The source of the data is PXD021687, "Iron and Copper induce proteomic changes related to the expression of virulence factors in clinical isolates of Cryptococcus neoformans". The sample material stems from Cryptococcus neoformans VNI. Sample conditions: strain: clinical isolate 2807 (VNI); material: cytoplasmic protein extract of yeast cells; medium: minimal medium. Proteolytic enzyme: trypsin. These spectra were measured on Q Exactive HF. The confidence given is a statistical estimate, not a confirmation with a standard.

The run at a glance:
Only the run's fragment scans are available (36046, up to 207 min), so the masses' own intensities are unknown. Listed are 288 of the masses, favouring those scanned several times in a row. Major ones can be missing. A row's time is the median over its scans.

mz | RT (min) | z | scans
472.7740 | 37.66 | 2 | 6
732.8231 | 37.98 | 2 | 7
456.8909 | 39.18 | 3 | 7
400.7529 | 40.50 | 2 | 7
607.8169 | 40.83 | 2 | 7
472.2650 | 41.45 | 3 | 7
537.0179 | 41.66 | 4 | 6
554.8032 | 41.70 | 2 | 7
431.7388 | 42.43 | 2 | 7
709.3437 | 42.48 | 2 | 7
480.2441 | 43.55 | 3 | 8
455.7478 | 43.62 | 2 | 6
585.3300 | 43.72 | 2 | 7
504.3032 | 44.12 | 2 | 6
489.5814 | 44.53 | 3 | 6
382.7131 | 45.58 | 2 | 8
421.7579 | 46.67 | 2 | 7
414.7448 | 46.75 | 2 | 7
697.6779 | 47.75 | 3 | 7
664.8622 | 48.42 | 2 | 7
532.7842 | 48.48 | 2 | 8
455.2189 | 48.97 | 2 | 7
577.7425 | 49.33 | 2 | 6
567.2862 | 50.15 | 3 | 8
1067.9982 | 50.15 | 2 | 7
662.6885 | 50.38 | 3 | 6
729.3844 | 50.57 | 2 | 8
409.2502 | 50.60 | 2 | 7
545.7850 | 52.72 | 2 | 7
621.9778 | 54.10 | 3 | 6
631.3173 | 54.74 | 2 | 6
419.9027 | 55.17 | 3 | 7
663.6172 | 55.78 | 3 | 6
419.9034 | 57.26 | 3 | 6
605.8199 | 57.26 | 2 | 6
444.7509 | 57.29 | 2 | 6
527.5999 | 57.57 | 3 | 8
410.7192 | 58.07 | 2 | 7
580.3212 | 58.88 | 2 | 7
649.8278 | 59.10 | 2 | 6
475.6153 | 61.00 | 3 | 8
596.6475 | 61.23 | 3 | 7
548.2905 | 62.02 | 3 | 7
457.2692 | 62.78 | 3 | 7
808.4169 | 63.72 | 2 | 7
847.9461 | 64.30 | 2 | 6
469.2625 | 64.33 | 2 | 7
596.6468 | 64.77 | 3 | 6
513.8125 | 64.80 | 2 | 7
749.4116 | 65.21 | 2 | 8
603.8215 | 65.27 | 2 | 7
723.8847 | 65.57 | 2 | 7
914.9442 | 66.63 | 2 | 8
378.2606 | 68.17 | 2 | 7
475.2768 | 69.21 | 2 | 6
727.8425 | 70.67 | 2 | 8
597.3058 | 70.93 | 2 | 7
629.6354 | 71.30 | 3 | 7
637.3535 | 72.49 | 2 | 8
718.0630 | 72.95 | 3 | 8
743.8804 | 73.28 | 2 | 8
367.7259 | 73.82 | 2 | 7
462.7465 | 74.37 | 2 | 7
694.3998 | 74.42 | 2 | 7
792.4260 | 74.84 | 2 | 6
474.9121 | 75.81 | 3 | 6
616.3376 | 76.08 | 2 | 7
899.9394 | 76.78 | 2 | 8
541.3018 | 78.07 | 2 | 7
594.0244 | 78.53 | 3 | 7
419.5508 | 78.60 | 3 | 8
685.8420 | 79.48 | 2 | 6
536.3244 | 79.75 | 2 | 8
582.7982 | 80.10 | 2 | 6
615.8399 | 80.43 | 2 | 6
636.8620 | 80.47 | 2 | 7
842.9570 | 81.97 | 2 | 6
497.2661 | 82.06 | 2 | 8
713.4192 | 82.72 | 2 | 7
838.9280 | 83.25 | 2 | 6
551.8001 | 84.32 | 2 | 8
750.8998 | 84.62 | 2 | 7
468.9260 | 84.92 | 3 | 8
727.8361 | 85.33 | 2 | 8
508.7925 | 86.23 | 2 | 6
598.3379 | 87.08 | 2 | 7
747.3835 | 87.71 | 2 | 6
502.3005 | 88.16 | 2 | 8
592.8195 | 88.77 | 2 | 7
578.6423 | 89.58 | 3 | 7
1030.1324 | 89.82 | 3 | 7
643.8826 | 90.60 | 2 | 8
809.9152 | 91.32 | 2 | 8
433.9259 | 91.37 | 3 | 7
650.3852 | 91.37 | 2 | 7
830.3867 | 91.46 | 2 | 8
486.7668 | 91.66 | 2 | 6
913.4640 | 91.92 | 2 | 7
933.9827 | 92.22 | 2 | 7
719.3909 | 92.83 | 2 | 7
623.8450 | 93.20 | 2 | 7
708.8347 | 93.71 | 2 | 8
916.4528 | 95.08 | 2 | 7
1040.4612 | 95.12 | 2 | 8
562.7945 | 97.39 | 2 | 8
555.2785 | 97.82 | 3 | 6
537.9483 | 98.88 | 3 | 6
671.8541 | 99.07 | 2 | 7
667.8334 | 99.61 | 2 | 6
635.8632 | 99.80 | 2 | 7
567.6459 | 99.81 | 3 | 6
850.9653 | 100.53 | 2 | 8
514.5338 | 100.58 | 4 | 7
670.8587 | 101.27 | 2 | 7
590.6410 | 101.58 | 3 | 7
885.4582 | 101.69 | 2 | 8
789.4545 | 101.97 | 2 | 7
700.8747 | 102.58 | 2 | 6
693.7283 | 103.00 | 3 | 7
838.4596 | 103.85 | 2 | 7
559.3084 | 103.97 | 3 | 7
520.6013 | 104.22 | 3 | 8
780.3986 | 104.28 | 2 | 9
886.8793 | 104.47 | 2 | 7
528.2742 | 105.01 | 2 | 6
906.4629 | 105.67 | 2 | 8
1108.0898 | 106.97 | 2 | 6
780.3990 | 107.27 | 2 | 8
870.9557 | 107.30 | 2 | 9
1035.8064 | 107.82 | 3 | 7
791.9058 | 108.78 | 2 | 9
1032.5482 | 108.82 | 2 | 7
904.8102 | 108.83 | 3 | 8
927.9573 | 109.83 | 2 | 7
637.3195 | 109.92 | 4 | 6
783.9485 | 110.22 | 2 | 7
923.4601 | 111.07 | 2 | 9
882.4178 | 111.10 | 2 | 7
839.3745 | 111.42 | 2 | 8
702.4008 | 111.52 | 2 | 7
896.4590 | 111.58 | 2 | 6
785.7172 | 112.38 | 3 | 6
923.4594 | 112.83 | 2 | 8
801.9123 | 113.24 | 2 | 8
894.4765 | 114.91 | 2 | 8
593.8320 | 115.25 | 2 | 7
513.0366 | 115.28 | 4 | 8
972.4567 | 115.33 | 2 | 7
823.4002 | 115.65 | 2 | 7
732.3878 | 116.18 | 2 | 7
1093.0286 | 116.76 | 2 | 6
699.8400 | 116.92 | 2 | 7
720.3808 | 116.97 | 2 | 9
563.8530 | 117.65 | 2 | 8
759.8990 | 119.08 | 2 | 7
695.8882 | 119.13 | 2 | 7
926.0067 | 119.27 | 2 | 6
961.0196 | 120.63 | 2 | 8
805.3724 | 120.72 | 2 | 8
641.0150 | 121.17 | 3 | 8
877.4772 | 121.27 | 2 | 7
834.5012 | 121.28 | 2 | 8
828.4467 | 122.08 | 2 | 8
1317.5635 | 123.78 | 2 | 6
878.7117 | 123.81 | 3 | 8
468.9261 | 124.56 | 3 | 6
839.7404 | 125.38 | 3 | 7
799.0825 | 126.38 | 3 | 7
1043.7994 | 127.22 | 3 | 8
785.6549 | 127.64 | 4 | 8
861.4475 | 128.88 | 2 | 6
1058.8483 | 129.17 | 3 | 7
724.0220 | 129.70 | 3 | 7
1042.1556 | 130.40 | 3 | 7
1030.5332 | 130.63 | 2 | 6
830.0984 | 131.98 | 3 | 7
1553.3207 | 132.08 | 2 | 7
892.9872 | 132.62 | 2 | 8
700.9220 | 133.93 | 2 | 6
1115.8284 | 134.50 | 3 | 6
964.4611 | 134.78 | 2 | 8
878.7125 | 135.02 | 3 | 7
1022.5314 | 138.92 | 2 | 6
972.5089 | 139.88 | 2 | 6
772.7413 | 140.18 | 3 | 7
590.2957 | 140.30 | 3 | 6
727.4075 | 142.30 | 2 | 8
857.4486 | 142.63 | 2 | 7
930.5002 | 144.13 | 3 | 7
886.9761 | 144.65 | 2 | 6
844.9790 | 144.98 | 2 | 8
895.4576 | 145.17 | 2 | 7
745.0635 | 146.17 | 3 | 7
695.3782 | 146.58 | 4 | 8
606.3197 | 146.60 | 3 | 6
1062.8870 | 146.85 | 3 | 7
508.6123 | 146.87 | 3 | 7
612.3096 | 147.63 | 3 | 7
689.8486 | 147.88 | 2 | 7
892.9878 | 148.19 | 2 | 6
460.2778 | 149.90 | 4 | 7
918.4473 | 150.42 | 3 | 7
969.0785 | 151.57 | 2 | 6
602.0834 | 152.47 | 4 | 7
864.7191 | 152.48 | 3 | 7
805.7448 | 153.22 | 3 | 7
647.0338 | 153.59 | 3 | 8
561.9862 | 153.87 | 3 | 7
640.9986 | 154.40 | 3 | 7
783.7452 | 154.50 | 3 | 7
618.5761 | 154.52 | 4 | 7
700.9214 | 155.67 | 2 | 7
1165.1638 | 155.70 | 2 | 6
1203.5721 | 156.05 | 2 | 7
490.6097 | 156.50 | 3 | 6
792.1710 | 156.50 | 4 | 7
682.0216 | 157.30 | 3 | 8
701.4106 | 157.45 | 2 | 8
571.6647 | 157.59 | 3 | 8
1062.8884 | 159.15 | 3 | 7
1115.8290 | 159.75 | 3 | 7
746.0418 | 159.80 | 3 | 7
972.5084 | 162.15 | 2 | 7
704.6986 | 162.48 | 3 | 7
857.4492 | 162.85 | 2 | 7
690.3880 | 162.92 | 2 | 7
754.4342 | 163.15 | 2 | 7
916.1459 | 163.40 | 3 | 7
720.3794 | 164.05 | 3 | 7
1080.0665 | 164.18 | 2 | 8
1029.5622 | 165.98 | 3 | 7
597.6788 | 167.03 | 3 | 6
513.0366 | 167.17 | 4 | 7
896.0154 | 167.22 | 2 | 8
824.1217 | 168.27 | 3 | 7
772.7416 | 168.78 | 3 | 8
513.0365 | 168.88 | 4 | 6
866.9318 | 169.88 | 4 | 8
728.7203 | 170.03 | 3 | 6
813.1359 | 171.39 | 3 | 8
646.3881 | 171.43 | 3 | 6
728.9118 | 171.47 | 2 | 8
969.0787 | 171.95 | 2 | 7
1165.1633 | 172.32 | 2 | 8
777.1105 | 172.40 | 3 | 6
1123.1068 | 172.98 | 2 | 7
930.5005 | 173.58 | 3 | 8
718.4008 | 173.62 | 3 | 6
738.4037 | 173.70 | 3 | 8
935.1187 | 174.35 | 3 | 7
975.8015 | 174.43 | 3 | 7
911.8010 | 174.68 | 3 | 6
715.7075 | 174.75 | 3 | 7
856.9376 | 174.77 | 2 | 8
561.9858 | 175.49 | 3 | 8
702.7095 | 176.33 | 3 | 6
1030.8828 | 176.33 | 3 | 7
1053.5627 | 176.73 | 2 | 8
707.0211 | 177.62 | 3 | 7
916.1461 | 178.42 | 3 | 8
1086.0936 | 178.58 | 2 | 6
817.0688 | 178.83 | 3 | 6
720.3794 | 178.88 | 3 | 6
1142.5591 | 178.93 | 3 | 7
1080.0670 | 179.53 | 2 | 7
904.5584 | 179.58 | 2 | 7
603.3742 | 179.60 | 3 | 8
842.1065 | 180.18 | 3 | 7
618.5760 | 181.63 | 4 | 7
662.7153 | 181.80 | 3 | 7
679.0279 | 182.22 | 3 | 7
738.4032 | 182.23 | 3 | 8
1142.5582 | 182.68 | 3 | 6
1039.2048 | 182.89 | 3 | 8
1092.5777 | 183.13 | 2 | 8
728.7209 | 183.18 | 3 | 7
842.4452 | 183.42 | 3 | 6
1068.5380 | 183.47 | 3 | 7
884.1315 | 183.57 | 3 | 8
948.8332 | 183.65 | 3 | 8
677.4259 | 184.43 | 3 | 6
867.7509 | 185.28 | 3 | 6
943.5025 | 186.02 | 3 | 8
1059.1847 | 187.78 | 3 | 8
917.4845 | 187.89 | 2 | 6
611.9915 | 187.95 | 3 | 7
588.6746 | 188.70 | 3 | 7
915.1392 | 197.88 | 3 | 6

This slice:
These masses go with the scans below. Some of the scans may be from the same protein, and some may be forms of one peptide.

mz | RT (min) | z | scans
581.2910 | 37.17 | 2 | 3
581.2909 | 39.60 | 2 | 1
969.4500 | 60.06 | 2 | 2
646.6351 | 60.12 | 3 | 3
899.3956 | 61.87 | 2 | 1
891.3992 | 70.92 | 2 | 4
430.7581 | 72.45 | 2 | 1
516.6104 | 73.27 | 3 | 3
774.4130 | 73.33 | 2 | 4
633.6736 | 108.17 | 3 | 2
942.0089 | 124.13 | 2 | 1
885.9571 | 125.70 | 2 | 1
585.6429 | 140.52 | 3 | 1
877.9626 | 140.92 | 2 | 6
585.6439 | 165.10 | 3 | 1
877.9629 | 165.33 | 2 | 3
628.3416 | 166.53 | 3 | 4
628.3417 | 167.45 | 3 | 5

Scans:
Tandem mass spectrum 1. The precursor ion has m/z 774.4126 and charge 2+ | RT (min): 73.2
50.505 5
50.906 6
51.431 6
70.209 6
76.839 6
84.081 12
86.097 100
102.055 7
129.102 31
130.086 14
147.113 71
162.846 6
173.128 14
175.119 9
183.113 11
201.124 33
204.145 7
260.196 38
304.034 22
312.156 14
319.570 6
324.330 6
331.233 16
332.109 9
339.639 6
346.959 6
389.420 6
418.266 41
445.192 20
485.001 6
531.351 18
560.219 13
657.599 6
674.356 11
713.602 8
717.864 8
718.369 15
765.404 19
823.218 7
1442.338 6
Possible sequences:
- LSEDDKDTILSAIK (prob. 99%)
Source protein: Heat shock 70 kDa protein C (CNAG_06443, J9VW24)
Fragment annotation: {"147.113": "y1", "260.196": "y2", "331.233": "y3", "418.266": "y4", "531.351": "y5", "674.356": "y12++", "717.864": "y13++", "201.124": "b2", "445.192": "b4", "560.219": "b5", "129.102": "y1-H2O", "130.086": "y1-NH3", "183.113": "b2-H2O", "312.156": "b3-H2O", "173.128": "a2", "765.404": "prec-H2O++", "332.109": "int SED", "84.081": "imm. K-NH3", "86.097": "imm. L/I", "102.055": "imm. E"}

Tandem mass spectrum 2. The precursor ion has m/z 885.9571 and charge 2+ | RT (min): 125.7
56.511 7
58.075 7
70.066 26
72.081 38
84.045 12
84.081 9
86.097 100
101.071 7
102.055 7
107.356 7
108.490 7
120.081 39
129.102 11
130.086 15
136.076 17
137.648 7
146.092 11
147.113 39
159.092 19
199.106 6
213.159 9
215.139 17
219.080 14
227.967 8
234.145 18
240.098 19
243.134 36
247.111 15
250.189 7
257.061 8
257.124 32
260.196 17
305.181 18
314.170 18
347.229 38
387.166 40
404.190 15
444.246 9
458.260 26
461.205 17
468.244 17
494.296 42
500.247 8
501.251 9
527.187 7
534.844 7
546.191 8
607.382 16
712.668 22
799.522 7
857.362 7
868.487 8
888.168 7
Possible sequences:
- IEAM[+15.9949]NSLQNFIFSLK (prob. 99%)
Source protein: Heat shock 70 kDa protein C (CNAG_06443, J9VW24)
Fragment annotation: {"147.113": "y1", "260.196": "y2", "347.229": "y3", "494.296": "y4", "607.382": "y5", "868.487": "y7", "243.134": "b2", "314.170": "b3", "461.205": "b4", "129.102": "y1-H2O", "130.086": "y1-NH3", "215.139": "a2", "219.080": "int AM[+15.9949]", "84.045": "imm. E-H2O", "84.081": "imm. K-NH3", "86.097": "imm. L/I", "101.071": "imm. Q", "102.055": "imm. E", "120.081": "imm. F"}

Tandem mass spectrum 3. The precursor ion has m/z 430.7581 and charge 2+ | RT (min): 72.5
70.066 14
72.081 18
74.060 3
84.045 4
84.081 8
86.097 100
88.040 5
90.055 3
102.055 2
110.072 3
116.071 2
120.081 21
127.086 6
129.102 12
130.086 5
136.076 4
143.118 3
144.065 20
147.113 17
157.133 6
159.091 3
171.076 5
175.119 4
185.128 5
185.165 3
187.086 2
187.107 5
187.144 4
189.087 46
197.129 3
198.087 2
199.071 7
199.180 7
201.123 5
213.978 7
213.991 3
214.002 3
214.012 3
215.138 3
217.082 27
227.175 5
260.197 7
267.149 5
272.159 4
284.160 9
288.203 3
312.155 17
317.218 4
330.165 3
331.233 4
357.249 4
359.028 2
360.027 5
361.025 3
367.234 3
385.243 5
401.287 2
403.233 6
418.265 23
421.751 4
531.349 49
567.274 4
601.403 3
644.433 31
Against scan 1, the neutral mass is about 687.31 Da lighter. Recurring here: scan 1's y1, y2, y3, y4 and y5.
Possible sequences:
- DTILSAIK (prob. 99%)
Source protein: Heat shock 70 kDa protein C (CNAG_06443, J9VW24)
Fragment annotation: {"147.113": "y1", "260.197": "y2", "331.233": "y3", "418.265": "y4", "531.349": "y5", "644.433": "y6", "217.082": "b2", "330.165": "b3", "129.102": "y1-H2O", "130.086": "y1-NH3", "201.123": "y4-NH3++", "199.071": "b2-H2O", "312.155": "b3-H2O", "88.040": "a1", "189.087": "a2", "421.751": "prec-H2O++", "157.133": "int AI-CO", "185.128": "int AI", "187.144": "int TI-CO", "197.129": "int TI-H2O", "199.180": "int IL-CO", "215.138": "int TI", "227.175": "int IL", "272.159": "int LSA", "385.243": "int ILSA", "74.060": "imm. T", "84.081": "imm. K-NH3", "86.097": "imm. L/I"}

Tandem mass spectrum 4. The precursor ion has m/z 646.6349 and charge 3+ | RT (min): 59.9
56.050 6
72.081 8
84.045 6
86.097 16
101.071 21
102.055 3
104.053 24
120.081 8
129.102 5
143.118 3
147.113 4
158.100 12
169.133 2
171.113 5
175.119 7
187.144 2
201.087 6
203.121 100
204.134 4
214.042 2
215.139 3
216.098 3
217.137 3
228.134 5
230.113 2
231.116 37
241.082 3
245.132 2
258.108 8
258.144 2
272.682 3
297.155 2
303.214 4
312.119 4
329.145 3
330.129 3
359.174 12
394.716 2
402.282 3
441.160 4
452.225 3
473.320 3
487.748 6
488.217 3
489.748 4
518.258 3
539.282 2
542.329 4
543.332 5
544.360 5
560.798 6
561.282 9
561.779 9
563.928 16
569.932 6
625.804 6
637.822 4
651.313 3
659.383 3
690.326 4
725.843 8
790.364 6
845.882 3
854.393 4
Possible sequences:
- MVQEAEEFADEDAAVKR (prob. 99%)
Source protein: Heat shock 70 kDa protein C (CNAG_06443, J9VW24)
Fragment annotation: {"175.119": "y1", "303.214": "y2", "402.282": "y3", "473.320": "y4", "544.360": "y5", "272.682": "y5++", "659.383": "y6", "394.716": "y7++", "452.225": "y8++", "487.748": "y9++", "561.282": "y10++", "625.804": "y11++", "690.326": "y12++", "725.843": "y13++", "790.364": "y14++", "854.393": "y15++", "569.932": "y15+++", "231.116": "b2", "359.174": "b3", "488.217": "b4", "845.882": "y15-NH3++", "203.121": "a2", "143.118": "int AV-CO", "171.113": "int AV", "201.087": "int EA", "228.134": "int VQ", "230.113": "int QE-CO", "258.108": "int QE", "312.119": "int EAE-H2O", "329.145": "int QEA", "330.129": "int EAE", "72.081": "imm. V", "84.045": "imm. E-H2O", "101.071": "imm. Q", "102.055": "imm. E", "104.053": "imm. M", "120.081": "imm. F", "561.779": "y10++ M+1"}

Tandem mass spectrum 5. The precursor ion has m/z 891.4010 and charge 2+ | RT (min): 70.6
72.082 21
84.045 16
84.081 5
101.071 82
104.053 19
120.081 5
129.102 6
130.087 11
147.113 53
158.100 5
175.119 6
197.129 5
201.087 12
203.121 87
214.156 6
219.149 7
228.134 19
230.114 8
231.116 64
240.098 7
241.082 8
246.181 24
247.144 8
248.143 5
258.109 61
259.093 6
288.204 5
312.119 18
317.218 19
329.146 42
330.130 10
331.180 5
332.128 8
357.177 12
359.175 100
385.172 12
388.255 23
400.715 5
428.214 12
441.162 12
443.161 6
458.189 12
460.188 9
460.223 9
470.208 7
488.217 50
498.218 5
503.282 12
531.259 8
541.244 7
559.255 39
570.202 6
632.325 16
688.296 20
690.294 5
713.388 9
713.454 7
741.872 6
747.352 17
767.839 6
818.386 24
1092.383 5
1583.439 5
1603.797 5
Against scan 4, this peptide measures about 156.10 Da lighter. Shared peaks include scan 4's b2, b3 and b4. Moved by the same mass: that scan's y2 to 147.113 (y1 here), y3 to 246.181 (y2 here), y4 to 317.218 (y3 here), y5 to 388.255 (y4 here), y6 to 503.282 (y5 here).
Possible sequences:
- MVQEAEEFADEDAAVK (prob. 99%)
Source protein: Heat shock 70 kDa protein C (CNAG_06443, J9VW24)
Fragment annotation: {"147.113": "y1", "246.181": "y2", "317.218": "y3", "388.255": "y4", "503.282": "y5", "632.325": "y6", "747.352": "y7", "818.386": "y8", "231.116": "b2", "359.175": "b3", "488.217": "b4", "559.255": "b5", "688.296": "b6", "129.102": "y1-H2O", "130.087": "y1-NH3", "470.208": "b4-H2O", "541.244": "b5-H2O", "203.121": "a2", "331.180": "a3", "460.223": "a4", "531.259": "a5", "201.087": "int EA", "228.134": "int VQ", "230.114": "int QE-CO", "240.098": "int QE-H2O", "241.082": "int EE-H2O", "258.109": "int QE", "259.093": "int EE", "312.119": "int EAE-H2O", "329.146": "int QEA", "330.130": "int EAE", "357.177": "int VQE", "428.214": "int VQEA", "458.189": "int QEAE", "72.082": "imm. V", "84.045": "imm. E-H2O", "84.081": "imm. K-NH3", "101.071": "imm. Q", "104.053": "imm. M", "120.081": "imm. F"}

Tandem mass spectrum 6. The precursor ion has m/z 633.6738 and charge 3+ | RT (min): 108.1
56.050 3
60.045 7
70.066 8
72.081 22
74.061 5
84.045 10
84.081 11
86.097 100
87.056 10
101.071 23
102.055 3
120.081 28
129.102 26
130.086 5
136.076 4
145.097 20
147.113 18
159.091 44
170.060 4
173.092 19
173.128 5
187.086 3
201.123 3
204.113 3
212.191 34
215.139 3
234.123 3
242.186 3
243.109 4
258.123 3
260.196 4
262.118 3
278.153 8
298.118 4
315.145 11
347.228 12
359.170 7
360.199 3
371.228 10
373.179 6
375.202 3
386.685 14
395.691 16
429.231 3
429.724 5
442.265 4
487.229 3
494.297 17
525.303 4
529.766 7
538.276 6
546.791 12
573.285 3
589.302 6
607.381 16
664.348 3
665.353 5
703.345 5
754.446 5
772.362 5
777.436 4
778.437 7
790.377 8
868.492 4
Against scan 2, the neutral mass is about 128.10 Da heavier. The peaks in common include scan 2's y1, y2, y3, y4, y5 and y7. Shifted by that mass: scan 2's b2 to 371.228 (b3 here), b3 to 442.265 (b4 here), b4 to 589.302 (b5 here).
Possible sequences:
- KIEAM[+15.9949]NSLQNFIFSLK (prob. 99%)
Source protein: Heat shock 70 kDa protein C (CNAG_06443, J9VW24)
Fragment annotation: {"147.113": "y1", "74.061": "y1++", "260.196": "y2", "347.228": "y3", "494.297": "y4", "607.381": "y5", "754.446": "y6", "868.492": "y7", "242.186": "b2", "371.228": "b3", "442.265": "b4", "589.302": "b5", "703.345": "b6", "790.377": "b7", "395.691": "b7++", "573.285": "b10++", "129.102": "y1-H2O", "130.086": "y1-NH3", "525.303": "b5-CH4SO", "772.362": "b7-H2O", "386.685": "b7-H2O++", "173.128": "int SL-CO", "201.123": "int SL", "234.123": "int NF-CO", "243.109": "int QN", "262.118": "int NF", "375.202": "int NFI", "60.045": "imm. S", "84.045": "imm. E-H2O", "84.081": "imm. K-NH3", "86.097": "imm. L/I", "87.056": "imm. N", "101.071": "imm. Q", "102.055": "imm. E", "120.081": "imm. F"}
Probably co-isolated: TAWQLC[+57.0215]LLMK [z=2] - b2 173.092, y2 278.153, b3 359.170, b4 487.229, y5 664.348, y6 777.436

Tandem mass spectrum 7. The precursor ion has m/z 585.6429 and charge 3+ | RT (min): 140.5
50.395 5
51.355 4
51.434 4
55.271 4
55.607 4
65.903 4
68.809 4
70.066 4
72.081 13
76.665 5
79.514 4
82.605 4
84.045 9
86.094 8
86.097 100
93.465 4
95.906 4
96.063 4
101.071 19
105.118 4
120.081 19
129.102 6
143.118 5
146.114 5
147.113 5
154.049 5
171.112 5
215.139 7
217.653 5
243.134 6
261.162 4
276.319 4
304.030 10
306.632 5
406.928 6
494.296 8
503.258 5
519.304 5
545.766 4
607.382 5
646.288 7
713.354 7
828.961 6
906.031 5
Compared with scan 2, this peptide measures about 15.99 Da lighter. The peaks in common include scan 2's b2, y1, y4 and y5.
Possible sequences:
- IEAMNSLQNFIFSLK (prob. 90%)
Source protein: Heat shock 70 kDa protein C (CNAG_06443, J9VW24)
Fragment annotation: {"147.113": "y1", "494.296": "y4", "607.382": "y5", "243.134": "b2", "646.288": "b6", "129.102": "y1-H2O", "215.139": "a2", "503.258": "int LQNF", "84.045": "imm. E-H2O", "86.097": "imm. L/I", "101.071": "imm. Q", "120.081": "imm. F"}

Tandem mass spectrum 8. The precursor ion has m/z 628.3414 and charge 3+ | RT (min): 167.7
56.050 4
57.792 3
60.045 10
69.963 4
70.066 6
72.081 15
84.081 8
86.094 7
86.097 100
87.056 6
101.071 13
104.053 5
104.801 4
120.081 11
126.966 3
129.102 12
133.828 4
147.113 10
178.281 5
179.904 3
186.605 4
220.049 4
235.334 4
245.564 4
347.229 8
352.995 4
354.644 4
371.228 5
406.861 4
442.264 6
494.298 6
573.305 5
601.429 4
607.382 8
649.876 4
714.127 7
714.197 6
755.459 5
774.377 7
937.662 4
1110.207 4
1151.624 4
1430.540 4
Against scan 6, this peptide measures about 16.00 Da lighter. The peaks in common include that scan's b3, b4, y1, y3, y4 and y5. Moved by the same mass: that scan's b5 to 573.305, b7 to 774.377.
Possible sequences:
- KIEAMNSLQNFIFSLK (prob. 99%)
Source protein: Heat shock 70 kDa protein C (CNAG_06443, J9VW24)
Fragment annotation: {"147.113": "y1", "347.229": "y3", "494.298": "y4", "607.382": "y5", "371.228": "b3", "442.264": "b4", "573.305": "b5", "774.377": "b7", "129.102": "y1-H2O", "60.045": "imm. S", "84.081": "imm. K-NH3", "86.097": "imm. L/I", "87.056": "imm. N", "101.071": "imm. Q", "104.053": "imm. M", "120.081": "imm. F"}

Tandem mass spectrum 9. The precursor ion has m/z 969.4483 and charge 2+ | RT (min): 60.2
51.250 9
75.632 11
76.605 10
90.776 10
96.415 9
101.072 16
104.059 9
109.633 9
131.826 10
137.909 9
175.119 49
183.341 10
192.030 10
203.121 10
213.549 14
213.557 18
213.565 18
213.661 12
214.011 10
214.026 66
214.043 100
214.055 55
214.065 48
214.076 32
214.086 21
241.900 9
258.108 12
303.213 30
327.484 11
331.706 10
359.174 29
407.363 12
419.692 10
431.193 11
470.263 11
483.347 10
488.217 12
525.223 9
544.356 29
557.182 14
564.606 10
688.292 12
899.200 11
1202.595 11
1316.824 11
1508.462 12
The same neutral mass as scan 4, at another charge and at about the same time. The peaks in common include scan 4's b3, b4, y1, y2 and y5.
Possible sequences:
- MVQEAEEFADEDAAVKR (prob. 90%)
Source protein: Heat shock 70 kDa protein C (CNAG_06443, J9VW24)
Fragment annotation: {"175.119": "y1", "303.213": "y2", "544.356": "y5", "359.174": "b3", "488.217": "b4", "688.292": "b6", "203.121": "a2", "101.072": "imm. Q"}

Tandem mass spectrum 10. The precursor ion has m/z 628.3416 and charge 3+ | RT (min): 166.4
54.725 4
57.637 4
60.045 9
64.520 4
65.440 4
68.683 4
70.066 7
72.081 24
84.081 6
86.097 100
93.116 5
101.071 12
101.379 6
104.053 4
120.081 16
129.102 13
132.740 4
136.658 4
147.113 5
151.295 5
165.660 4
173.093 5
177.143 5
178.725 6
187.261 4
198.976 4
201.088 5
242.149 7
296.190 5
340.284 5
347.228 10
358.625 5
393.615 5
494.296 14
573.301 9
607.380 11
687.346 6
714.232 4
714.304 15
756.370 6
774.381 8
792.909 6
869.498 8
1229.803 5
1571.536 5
The same precursor as scan 8. The peaks in common include scan 8's b5, b7, y1, y3, y4 and y5.
Possible sequences:
- KIEAMNSLQNFIFSLK (prob. 90%)
Source protein: Heat shock 70 kDa protein C (CNAG_06443, J9VW24)
Fragment annotation: {"147.113": "y1", "347.228": "y3", "494.296": "y4", "607.380": "y5", "573.301": "b5", "687.346": "b6", "774.381": "b7", "129.102": "y1-H2O", "756.370": "b7-H2O", "173.093": "int EA-CO", "201.088": "int EA", "242.149": "int LQ", "60.045": "imm. S", "84.081": "imm. K-NH3", "86.097": "imm. L/I", "101.071": "imm. Q", "104.053": "imm. M", "120.081": "imm. F"}

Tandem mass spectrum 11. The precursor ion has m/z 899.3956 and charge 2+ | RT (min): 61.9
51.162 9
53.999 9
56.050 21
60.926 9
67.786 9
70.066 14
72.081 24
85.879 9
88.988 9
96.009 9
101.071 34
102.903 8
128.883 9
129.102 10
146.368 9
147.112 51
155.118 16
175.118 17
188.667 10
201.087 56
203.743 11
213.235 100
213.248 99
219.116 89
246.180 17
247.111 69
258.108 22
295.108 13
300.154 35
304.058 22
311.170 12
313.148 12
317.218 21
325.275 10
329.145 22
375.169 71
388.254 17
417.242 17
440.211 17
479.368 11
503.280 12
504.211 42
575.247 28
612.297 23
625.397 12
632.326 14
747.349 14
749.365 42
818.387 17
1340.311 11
Against scan 5, this peptide measures about 15.99 Da heavier. The peaks in common include scan 5's y1, y2, y3, y4, y5, y6, y7 and y8. Moved by the same mass: that scan's b2 to 247.111, b3 to 375.169, b4 to 504.211, b5 to 575.247.
Possible sequences:
- M[+15.9949]VQEAEEFADEDAAVK (prob. 99%)
Source protein: Heat shock 70 kDa protein C (CNAG_06443, J9VW24)
Fragment annotation: {"147.112": "y1", "246.180": "y2", "317.218": "y3", "388.254": "y4", "503.280": "y5", "632.326": "y6", "747.349": "y7", "818.387": "y8", "247.111": "b2", "375.169": "b3", "504.211": "b4", "575.247": "b5", "129.102": "y1-H2O", "311.170": "b3-CH4SO", "440.211": "b4-CH4SO", "219.116": "a2", "258.108": "int DAA", "329.145": "int QEA", "72.081": "imm. V", "101.071": "imm. Q"}

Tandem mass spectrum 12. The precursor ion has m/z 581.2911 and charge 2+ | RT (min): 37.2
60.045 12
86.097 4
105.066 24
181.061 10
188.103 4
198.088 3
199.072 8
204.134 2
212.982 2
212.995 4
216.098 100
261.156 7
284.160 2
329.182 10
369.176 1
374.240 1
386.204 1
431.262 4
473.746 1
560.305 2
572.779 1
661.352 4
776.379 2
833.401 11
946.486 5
Possible sequences:
- SQIGDTEGLGGK (prob. 99%)
Source protein: Heat shock 70 kDa protein C (CNAG_06443, J9VW24)
Fragment annotation: {"204.134": "y2", "261.156": "y3", "374.240": "y4", "431.262": "y5", "560.305": "y6", "661.352": "y7", "776.379": "y8", "833.401": "y9", "946.486": "y10", "473.746": "y10++", "216.098": "b2", "329.182": "b3", "386.204": "b4", "198.088": "b2-H2O", "199.072": "b2-NH3", "369.176": "b4-NH3", "60.045": "a1", "188.103": "a2", "572.779": "prec-NH3++", "86.097": "imm. L/I"}

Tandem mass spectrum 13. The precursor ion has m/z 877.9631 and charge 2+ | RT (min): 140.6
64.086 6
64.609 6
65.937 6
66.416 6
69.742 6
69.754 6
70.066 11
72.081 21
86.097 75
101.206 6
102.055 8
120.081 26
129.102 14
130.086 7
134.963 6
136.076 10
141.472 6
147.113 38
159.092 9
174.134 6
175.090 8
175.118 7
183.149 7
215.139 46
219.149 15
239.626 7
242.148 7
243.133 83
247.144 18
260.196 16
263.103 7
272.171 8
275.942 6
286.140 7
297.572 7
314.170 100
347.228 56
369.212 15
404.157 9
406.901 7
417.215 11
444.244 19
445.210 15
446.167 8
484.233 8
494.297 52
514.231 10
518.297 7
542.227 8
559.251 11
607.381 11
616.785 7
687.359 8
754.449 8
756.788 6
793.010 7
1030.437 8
Same neutral mass as scan 7, at another charge and at about the same time. Shared peaks include that scan's b2, y1, y4 and y5.
Possible sequences:
- IEAMNSLQNFIFSLK (prob. 99%)
Source protein: Heat shock 70 kDa protein C (CNAG_06443, J9VW24)
Fragment annotation: {"147.113": "y1", "260.196": "y2", "347.228": "y3", "494.297": "y4", "607.381": "y5", "754.449": "y6", "243.133": "b2", "314.170": "b3", "445.210": "b4", "559.251": "b5", "129.102": "y1-H2O", "130.086": "y1-NH3", "542.227": "b5-NH3", "215.139": "a2", "417.215": "a4", "242.148": "int LQ", "404.157": "int AMNS", "446.167": "int EAMN", "86.097": "imm. L/I", "102.055": "imm. E", "120.081": "imm. F"}

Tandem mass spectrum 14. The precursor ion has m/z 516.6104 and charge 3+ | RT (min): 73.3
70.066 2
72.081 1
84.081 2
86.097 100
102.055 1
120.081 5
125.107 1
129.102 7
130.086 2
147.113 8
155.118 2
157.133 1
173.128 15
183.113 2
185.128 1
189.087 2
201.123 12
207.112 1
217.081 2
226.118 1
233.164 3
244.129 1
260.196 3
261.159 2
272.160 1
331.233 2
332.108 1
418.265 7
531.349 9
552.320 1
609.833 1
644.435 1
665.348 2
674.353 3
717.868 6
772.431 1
Same neutral mass as scan 1, in a different charge state and at about the same time. Shared peaks include scan 1's b2, y1, y2, y3, y4, y5, y12++ and y13++.
Possible sequences:
- LSEDDKDTILSAIK (prob. 99%)
Source protein: Heat shock 70 kDa protein C (CNAG_06443, J9VW24)
Fragment annotation: {"147.113": "y1", "260.196": "y2", "331.233": "y3", "418.265": "y4", "531.349": "y5", "644.435": "y6", "552.320": "y10++", "609.833": "y11++", "674.353": "y12++", "717.868": "y13++", "201.123": "b2", "129.102": "y1-H2O", "130.086": "y1-NH3", "665.348": "y12-H2O++", "183.113": "b2-H2O", "173.128": "a2", "157.133": "int AI-CO", "185.128": "int AI", "189.087": "int SE-CO", "217.081": "int SE", "244.129": "int DK", "272.160": "int LSA", "332.108": "int SED", "84.081": "imm. K-NH3", "86.097": "imm. L/I", "102.055": "imm. E"}

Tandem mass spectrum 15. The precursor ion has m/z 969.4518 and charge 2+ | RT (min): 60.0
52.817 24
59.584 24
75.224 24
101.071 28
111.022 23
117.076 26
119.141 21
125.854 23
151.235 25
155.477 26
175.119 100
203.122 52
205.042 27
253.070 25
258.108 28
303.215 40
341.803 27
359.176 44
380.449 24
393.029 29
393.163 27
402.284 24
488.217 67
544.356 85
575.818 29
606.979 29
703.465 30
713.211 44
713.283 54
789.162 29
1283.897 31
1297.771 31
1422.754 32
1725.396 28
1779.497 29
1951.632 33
The same neutral mass as scan 4, in a different charge state and at about the same time. Shared peaks include that scan's b3, b4, y1, y2, y3 and y5.
Possible sequences:
- MVQEAEEFADEDAAVKR (prob. 90%)
Source protein: Heat shock 70 kDa protein C (CNAG_06443, J9VW24)
Fragment annotation: {"175.119": "y1", "303.215": "y2", "402.284": "y3", "544.356": "y5", "359.176": "b3", "488.217": "b4", "203.122": "a2", "258.108": "int DAA", "101.071": "imm. Q"}

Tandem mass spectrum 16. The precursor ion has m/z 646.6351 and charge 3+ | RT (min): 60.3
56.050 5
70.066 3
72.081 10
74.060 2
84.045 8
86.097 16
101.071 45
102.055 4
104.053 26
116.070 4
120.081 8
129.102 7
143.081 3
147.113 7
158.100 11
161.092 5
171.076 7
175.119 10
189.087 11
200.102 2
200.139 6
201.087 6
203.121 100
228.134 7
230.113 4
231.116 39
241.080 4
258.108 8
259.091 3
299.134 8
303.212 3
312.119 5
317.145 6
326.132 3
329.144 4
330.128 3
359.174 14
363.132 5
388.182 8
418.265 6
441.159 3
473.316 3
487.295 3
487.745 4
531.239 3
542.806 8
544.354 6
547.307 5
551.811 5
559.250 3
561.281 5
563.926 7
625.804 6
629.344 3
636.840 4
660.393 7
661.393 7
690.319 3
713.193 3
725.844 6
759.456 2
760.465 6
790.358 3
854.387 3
The same precursor as scan 4 and at about the same time. Recurring here: that scan's y5, y9++, y10++, y11++, y12++, y13++, y14++ and y15++.
Possible sequences:
- MVQEAEEFADEDAAVKR (prob. 99%)
Source protein: Heat shock 70 kDa protein C (CNAG_06443, J9VW24)
Fragment annotation: {"175.119": "y1", "303.212": "y2", "473.316": "y4", "544.354": "y5", "487.745": "y9++", "561.281": "y10++", "625.804": "y11++", "690.319": "y12++", "725.844": "y13++", "790.358": "y14++", "854.387": "y15++", "231.116": "b2", "359.174": "b3", "559.250": "b5", "203.121": "a2", "143.081": "int AA", "200.139": "int VQ-CO", "201.087": "int EA", "228.134": "int VQ", "230.113": "int QE-CO", "241.080": "int EE-H2O", "258.108": "int QE", "259.091": "int EE", "312.119": "int EAE-H2O", "329.144": "int QEA", "330.128": "int EAE", "72.081": "imm. V", "84.045": "imm. E-H2O", "101.071": "imm. Q", "102.055": "imm. E", "104.053": "imm. M", "120.081": "imm. F"}

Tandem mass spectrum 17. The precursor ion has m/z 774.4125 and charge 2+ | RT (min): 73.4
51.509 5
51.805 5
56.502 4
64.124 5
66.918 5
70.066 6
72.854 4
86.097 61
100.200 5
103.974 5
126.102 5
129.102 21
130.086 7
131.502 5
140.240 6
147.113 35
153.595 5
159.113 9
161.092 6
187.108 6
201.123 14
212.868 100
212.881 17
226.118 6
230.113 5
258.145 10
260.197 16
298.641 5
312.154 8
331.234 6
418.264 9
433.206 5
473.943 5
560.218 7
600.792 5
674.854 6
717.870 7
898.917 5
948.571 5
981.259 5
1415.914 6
The same precursor as scan 1 and at about the same time. The peaks in common include that scan's b2, b5, y1, y2, y3, y4 and y13++.
Possible sequences:
- LSEDDKDTILSAIK (prob. 99%)
Source protein: Heat shock 70 kDa protein C (CNAG_06443, J9VW24)
Fragment annotation: {"147.113": "y1", "260.197": "y2", "331.234": "y3", "418.264": "y4", "717.870": "y13++", "201.123": "b2", "560.218": "b5", "129.102": "y1-H2O", "130.086": "y1-NH3", "312.154": "b3-H2O", "86.097": "imm. L/I"}

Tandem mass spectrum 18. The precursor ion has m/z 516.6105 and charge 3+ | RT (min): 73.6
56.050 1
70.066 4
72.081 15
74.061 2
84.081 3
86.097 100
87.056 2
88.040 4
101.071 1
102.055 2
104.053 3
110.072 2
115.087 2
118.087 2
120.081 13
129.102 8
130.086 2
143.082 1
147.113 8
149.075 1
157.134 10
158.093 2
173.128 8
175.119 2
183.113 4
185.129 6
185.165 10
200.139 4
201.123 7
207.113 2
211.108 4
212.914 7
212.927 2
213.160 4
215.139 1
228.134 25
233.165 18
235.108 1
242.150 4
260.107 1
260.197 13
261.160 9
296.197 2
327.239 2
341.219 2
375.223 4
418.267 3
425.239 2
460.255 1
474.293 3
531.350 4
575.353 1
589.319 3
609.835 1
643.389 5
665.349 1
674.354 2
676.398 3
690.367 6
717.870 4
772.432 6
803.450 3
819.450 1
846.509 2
The same precursor as scan 14 and at about the same time. Recurring here: scan 14's b2, y1, y2, y4, y5, y11++, y12++ and y13++.
Possible sequences:
- LSEDDKDTILSAIK (prob. 99%)
Source protein: Heat shock 70 kDa protein C (CNAG_06443, J9VW24)
Fragment annotation: {"147.113": "y1", "74.061": "y1++", "260.197": "y2", "418.267": "y4", "531.350": "y5", "609.835": "y11++", "674.354": "y12++", "717.870": "y13++", "201.123": "b2", "129.102": "y1-H2O", "130.086": "y1-NH3", "665.349": "y12-H2O++", "183.113": "b2-H2O", "173.128": "a2", "157.134": "int AI-CO", "185.129": "int AI", "215.139": "int TI", "84.081": "imm. K-NH3", "86.097": "imm. L/I", "88.040": "imm. D", "102.055": "imm. E"}

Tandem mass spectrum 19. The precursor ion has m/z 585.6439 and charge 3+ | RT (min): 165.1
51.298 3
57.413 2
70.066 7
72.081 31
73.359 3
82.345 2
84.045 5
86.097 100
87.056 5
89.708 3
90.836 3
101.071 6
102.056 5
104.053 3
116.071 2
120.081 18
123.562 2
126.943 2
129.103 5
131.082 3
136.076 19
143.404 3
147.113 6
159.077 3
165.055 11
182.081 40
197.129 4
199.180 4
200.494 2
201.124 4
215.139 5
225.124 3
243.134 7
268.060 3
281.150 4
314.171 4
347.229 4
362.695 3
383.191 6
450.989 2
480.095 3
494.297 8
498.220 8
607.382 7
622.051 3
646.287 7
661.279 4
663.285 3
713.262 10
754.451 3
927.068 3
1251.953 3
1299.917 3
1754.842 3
The same neutral mass as scan 13, in a different charge state, but 24 min later. Shared peaks include scan 13's b2, b3, y1, y3, y4, y5 and y6.
Possible sequences:
- IEAMNSLQNFIFSLK (prob. 99%)
Source protein: Heat shock 70 kDa protein C (CNAG_06443, J9VW24)
Fragment annotation: {"147.113": "y1", "347.229": "y3", "494.297": "y4", "607.382": "y5", "754.451": "y6", "243.134": "b2", "314.171": "b3", "646.287": "b6", "129.103": "y1-H2O", "225.124": "b2-H2O", "215.139": "a2", "201.124": "int SL", "84.045": "imm. E-H2O", "86.097": "imm. L/I", "87.056": "imm. N", "101.071": "imm. Q", "102.056": "imm. E", "104.053": "imm. M", "120.081": "imm. F"}

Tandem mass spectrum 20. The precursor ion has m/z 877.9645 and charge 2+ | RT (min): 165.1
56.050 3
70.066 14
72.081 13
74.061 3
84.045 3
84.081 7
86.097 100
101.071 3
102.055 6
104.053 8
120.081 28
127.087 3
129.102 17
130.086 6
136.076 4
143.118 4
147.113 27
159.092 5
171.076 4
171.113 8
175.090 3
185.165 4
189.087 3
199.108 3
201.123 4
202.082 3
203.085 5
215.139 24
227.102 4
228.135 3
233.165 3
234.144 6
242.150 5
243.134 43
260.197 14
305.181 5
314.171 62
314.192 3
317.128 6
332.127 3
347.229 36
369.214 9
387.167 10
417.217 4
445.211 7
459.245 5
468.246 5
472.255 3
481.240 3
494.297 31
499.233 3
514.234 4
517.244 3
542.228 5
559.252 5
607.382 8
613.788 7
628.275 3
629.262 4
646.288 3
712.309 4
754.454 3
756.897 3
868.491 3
The same precursor as scan 13, but 24 min later. The peaks in common include scan 13's b4, b5, y1, y2, y3, y4, y5 and y6.
Possible sequences:
- IEAMNSLQNFIFSLK (prob. 99%)
Source protein: Heat shock 70 kDa protein C (CNAG_06443, J9VW24)
Fragment annotation: {"147.113": "y1", "260.197": "y2", "347.229": "y3", "494.297": "y4", "607.382": "y5", "754.454": "y6", "868.491": "y7", "756.897": "y13++", "243.134": "b2", "314.171": "b3", "445.211": "b4", "559.252": "b5", "646.288": "b6", "129.102": "y1-H2O", "130.086": "y1-NH3", "542.228": "b5-NH3", "628.275": "b6-H2O", "629.262": "b6-NH3", "215.139": "a2", "417.217": "a4", "175.090": "int AM-CO", "201.123": "int SL", "202.082": "int NS", "203.085": "int AM", "242.150": "int LQ", "317.128": "int AMN", "332.127": "int EAM", "84.045": "imm. E-H2O", "84.081": "imm. K-NH3", "86.097": "imm. L/I", "101.071": "imm. Q", "102.055": "imm. E", "104.053": "imm. M", "120.081": "imm. F"}

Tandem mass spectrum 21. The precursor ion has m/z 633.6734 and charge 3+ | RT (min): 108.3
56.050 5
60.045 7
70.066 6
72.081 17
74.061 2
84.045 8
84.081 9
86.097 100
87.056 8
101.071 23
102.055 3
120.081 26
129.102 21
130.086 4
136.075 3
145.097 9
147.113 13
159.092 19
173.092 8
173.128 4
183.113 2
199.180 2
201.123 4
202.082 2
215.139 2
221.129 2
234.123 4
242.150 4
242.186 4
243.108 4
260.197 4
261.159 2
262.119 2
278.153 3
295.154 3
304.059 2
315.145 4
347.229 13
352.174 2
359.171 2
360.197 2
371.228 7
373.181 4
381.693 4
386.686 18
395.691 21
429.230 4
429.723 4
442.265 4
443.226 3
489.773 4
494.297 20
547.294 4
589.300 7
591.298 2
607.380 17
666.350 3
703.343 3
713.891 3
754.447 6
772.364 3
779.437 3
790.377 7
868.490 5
The same precursor as scan 6 and at about the same time. Shared peaks include scan 6's y1, y1++, y2, y3, y4, y5, y6 and y7.
Possible sequences:
- KIEAM[+15.9949]NSLQNFIFSLK (prob. 99%)
Source protein: Heat shock 70 kDa protein C (CNAG_06443, J9VW24)
Fragment annotation: {"147.113": "y1", "74.061": "y1++", "260.197": "y2", "347.229": "y3", "494.297": "y4", "607.380": "y5", "754.447": "y6", "868.490": "y7", "242.186": "b2", "371.228": "b3", "442.265": "b4", "589.300": "b5", "295.154": "b5++", "703.343": "b6", "352.174": "b6++", "790.377": "b7", "395.691": "b7++", "129.102": "y1-H2O", "130.086": "y1-NH3", "489.773": "y8-H2O++", "772.364": "b7-H2O", "386.686": "b7-H2O++", "443.226": "b8-H2O++", "173.128": "int SL-CO", "183.113": "int SL-H2O", "201.123": "int SL", "202.082": "int NS", "234.123": "int NF-CO", "242.150": "int LQ", "243.108": "int QN", "261.159": "int FI", "262.119": "int NF", "60.045": "imm. S", "84.045": "imm. E-H2O", "84.081": "imm. K-NH3", "86.097": "imm. L/I", "87.056": "imm. N", "101.071": "imm. Q", "102.055": "imm. E", "120.081": "imm. F"}

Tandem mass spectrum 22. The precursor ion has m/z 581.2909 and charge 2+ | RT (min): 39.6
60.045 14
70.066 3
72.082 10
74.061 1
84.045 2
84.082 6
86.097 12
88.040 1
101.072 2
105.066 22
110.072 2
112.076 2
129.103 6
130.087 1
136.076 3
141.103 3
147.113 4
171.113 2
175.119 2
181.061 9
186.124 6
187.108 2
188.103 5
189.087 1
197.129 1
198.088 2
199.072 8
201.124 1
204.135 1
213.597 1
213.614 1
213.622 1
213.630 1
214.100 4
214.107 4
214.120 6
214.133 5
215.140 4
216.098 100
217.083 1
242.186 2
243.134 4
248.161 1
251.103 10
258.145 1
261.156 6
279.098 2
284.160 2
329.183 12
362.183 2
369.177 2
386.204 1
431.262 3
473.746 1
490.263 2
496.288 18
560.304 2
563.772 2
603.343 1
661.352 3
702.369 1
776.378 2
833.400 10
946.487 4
Same precursor as scan 12, but 2 min later. The peaks in common include scan 12's y3, y5, y6, y7, y8, y9, y10 and y10++.
Possible sequences:
- SQIGDTEGLGGK (prob. 99%)
Source protein: Heat shock 70 kDa protein C (CNAG_06443, J9VW24)
Fragment annotation: {"147.113": "y1", "204.135": "y2", "261.156": "y3", "431.262": "y5", "560.304": "y6", "661.352": "y7", "776.378": "y8", "833.400": "y9", "946.487": "y10", "473.746": "y10++", "216.098": "b2", "329.183": "b3", "386.204": "b4", "129.103": "y1-H2O", "130.087": "y1-NH3", "186.124": "y2-H2O", "187.108": "y2-NH3", "198.088": "b2-H2O", "199.072": "b2-NH3", "369.177": "b4-NH3", "60.045": "a1", "188.103": "a2", "171.113": "int IG", "189.087": "int DT-CO", "217.083": "int DT", "74.061": "imm. T", "84.045": "imm. E-H2O", "84.082": "imm. K-NH3", "86.097": "imm. L/I", "88.040": "imm. D", "101.072": "imm. Q"}

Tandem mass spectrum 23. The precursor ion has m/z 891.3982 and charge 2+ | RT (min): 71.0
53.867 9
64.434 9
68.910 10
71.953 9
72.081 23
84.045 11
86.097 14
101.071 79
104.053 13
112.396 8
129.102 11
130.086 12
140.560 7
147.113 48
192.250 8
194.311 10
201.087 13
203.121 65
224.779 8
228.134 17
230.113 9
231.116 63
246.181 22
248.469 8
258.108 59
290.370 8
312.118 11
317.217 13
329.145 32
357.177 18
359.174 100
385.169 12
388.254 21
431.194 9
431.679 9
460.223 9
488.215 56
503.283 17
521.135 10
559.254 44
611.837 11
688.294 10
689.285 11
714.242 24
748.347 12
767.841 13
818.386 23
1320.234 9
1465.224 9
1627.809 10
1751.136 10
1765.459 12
The same precursor as scan 5 and at about the same time. The peaks in common include scan 5's b5, b6, y1, y2, y3, y4, y5 and y8.
Possible sequences:
- MVQEAEEFADEDAAVK (prob. 99%)
Source protein: Heat shock 70 kDa protein C (CNAG_06443, J9VW24)
Fragment annotation: {"147.113": "y1", "246.181": "y2", "317.217": "y3", "388.254": "y4", "503.283": "y5", "818.386": "y8", "231.116": "b2", "359.174": "b3", "488.215": "b4", "559.254": "b5", "688.294": "b6", "129.102": "y1-H2O", "130.086": "y1-NH3", "203.121": "a2", "460.223": "a4", "201.087": "int EA", "228.134": "int VQ", "230.113": "int QE-CO", "258.108": "int QE", "329.145": "int QEA", "357.177": "int VQE", "72.081": "imm. V", "84.045": "imm. E-H2O", "101.071": "imm. Q", "104.053": "imm. M"}

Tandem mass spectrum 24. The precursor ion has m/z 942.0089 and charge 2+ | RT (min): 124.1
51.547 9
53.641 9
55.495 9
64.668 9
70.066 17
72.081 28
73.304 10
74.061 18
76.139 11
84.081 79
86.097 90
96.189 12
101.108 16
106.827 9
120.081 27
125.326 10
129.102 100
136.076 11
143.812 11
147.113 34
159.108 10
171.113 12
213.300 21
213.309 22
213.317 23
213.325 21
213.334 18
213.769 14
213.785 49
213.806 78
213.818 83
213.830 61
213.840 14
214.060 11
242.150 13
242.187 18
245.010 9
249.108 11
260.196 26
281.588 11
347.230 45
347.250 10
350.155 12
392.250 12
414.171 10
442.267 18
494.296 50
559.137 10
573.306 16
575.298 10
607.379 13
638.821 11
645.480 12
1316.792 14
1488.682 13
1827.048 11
The same neutral mass as scan 10, in a different charge state, but 42 min earlier. The peaks in common include that scan's b5, y1, y3, y4 and y5.
Possible sequences:
- KIEAMNSLQNFIFSLK (prob. 99%)
Source protein: Heat shock 70 kDa protein C (CNAG_06443, J9VW24)
Fragment annotation: {"147.113": "y1", "260.196": "y2", "347.230": "y3", "494.296": "y4", "607.379": "y5", "242.187": "b2", "442.267": "b4", "573.306": "b5", "638.821": "b11++", "129.102": "y1-H2O", "101.108": "a1", "84.081": "imm. K-NH3", "86.097": "imm. L/I", "120.081": "imm. F"}

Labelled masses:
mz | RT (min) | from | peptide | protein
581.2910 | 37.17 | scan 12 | SQIGDTEGLGGK | Heat shock 70 kDa protein C (J9VW24)
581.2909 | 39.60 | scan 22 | SQIGDTEGLGGK | Heat shock 70 kDa protein C (J9VW24)
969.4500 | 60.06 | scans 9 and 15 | MVQEAEEFADEDAAVKR | Heat shock 70 kDa protein C (J9VW24)
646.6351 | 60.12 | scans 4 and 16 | MVQEAEEFADEDAAVKR | Heat shock 70 kDa protein C (J9VW24)
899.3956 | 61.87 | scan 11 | M[+15.9949]VQEAEEFADEDAAVK | Heat shock 70 kDa protein C (J9VW24)
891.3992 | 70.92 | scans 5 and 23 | MVQEAEEFADEDAAVK | Heat shock 70 kDa protein C (J9VW24)
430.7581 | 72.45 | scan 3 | DTILSAIK | Heat shock 70 kDa protein C (J9VW24)
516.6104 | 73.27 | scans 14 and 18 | LSEDDKDTILSAIK | Heat shock 70 kDa protein C (J9VW24)
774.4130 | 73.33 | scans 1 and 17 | LSEDDKDTILSAIK | Heat shock 70 kDa protein C (J9VW24)
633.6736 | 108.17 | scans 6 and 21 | KIEAM[+15.9949]NSLQNFIFSLK | Heat shock 70 kDa protein C (J9VW24)
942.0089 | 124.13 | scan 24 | KIEAMNSLQNFIFSLK | Heat shock 70 kDa protein C (J9VW24)
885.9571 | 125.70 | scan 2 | IEAM[+15.9949]NSLQNFIFSLK | Heat shock 70 kDa protein C (J9VW24)
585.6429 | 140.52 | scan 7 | IEAMNSLQNFIFSLK | Heat shock 70 kDa protein C (J9VW24)
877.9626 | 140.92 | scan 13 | IEAMNSLQNFIFSLK | Heat shock 70 kDa protein C (J9VW24)
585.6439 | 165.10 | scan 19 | IEAMNSLQNFIFSLK | Heat shock 70 kDa protein C (J9VW24)
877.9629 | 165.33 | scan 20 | IEAMNSLQNFIFSLK | Heat shock 70 kDa protein C (J9VW24)
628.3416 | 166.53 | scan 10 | KIEAMNSLQNFIFSLK | Heat shock 70 kDa protein C (J9VW24)
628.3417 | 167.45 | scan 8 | KIEAMNSLQNFIFSLK | Heat shock 70 kDa protein C (J9VW24)

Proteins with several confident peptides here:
- Scans 1, 2, 3, 4, 5, 6, 7, 8, 9, 10, 11, 12, 13, 14, 15, 16, 17, 18, 19, 20, 21, 22, 23 and 24: 7 peptides of Heat shock 70 kDa protein C (CNAG_06443, J9VW24). These scans cover residues 565-623 of its 679 residues.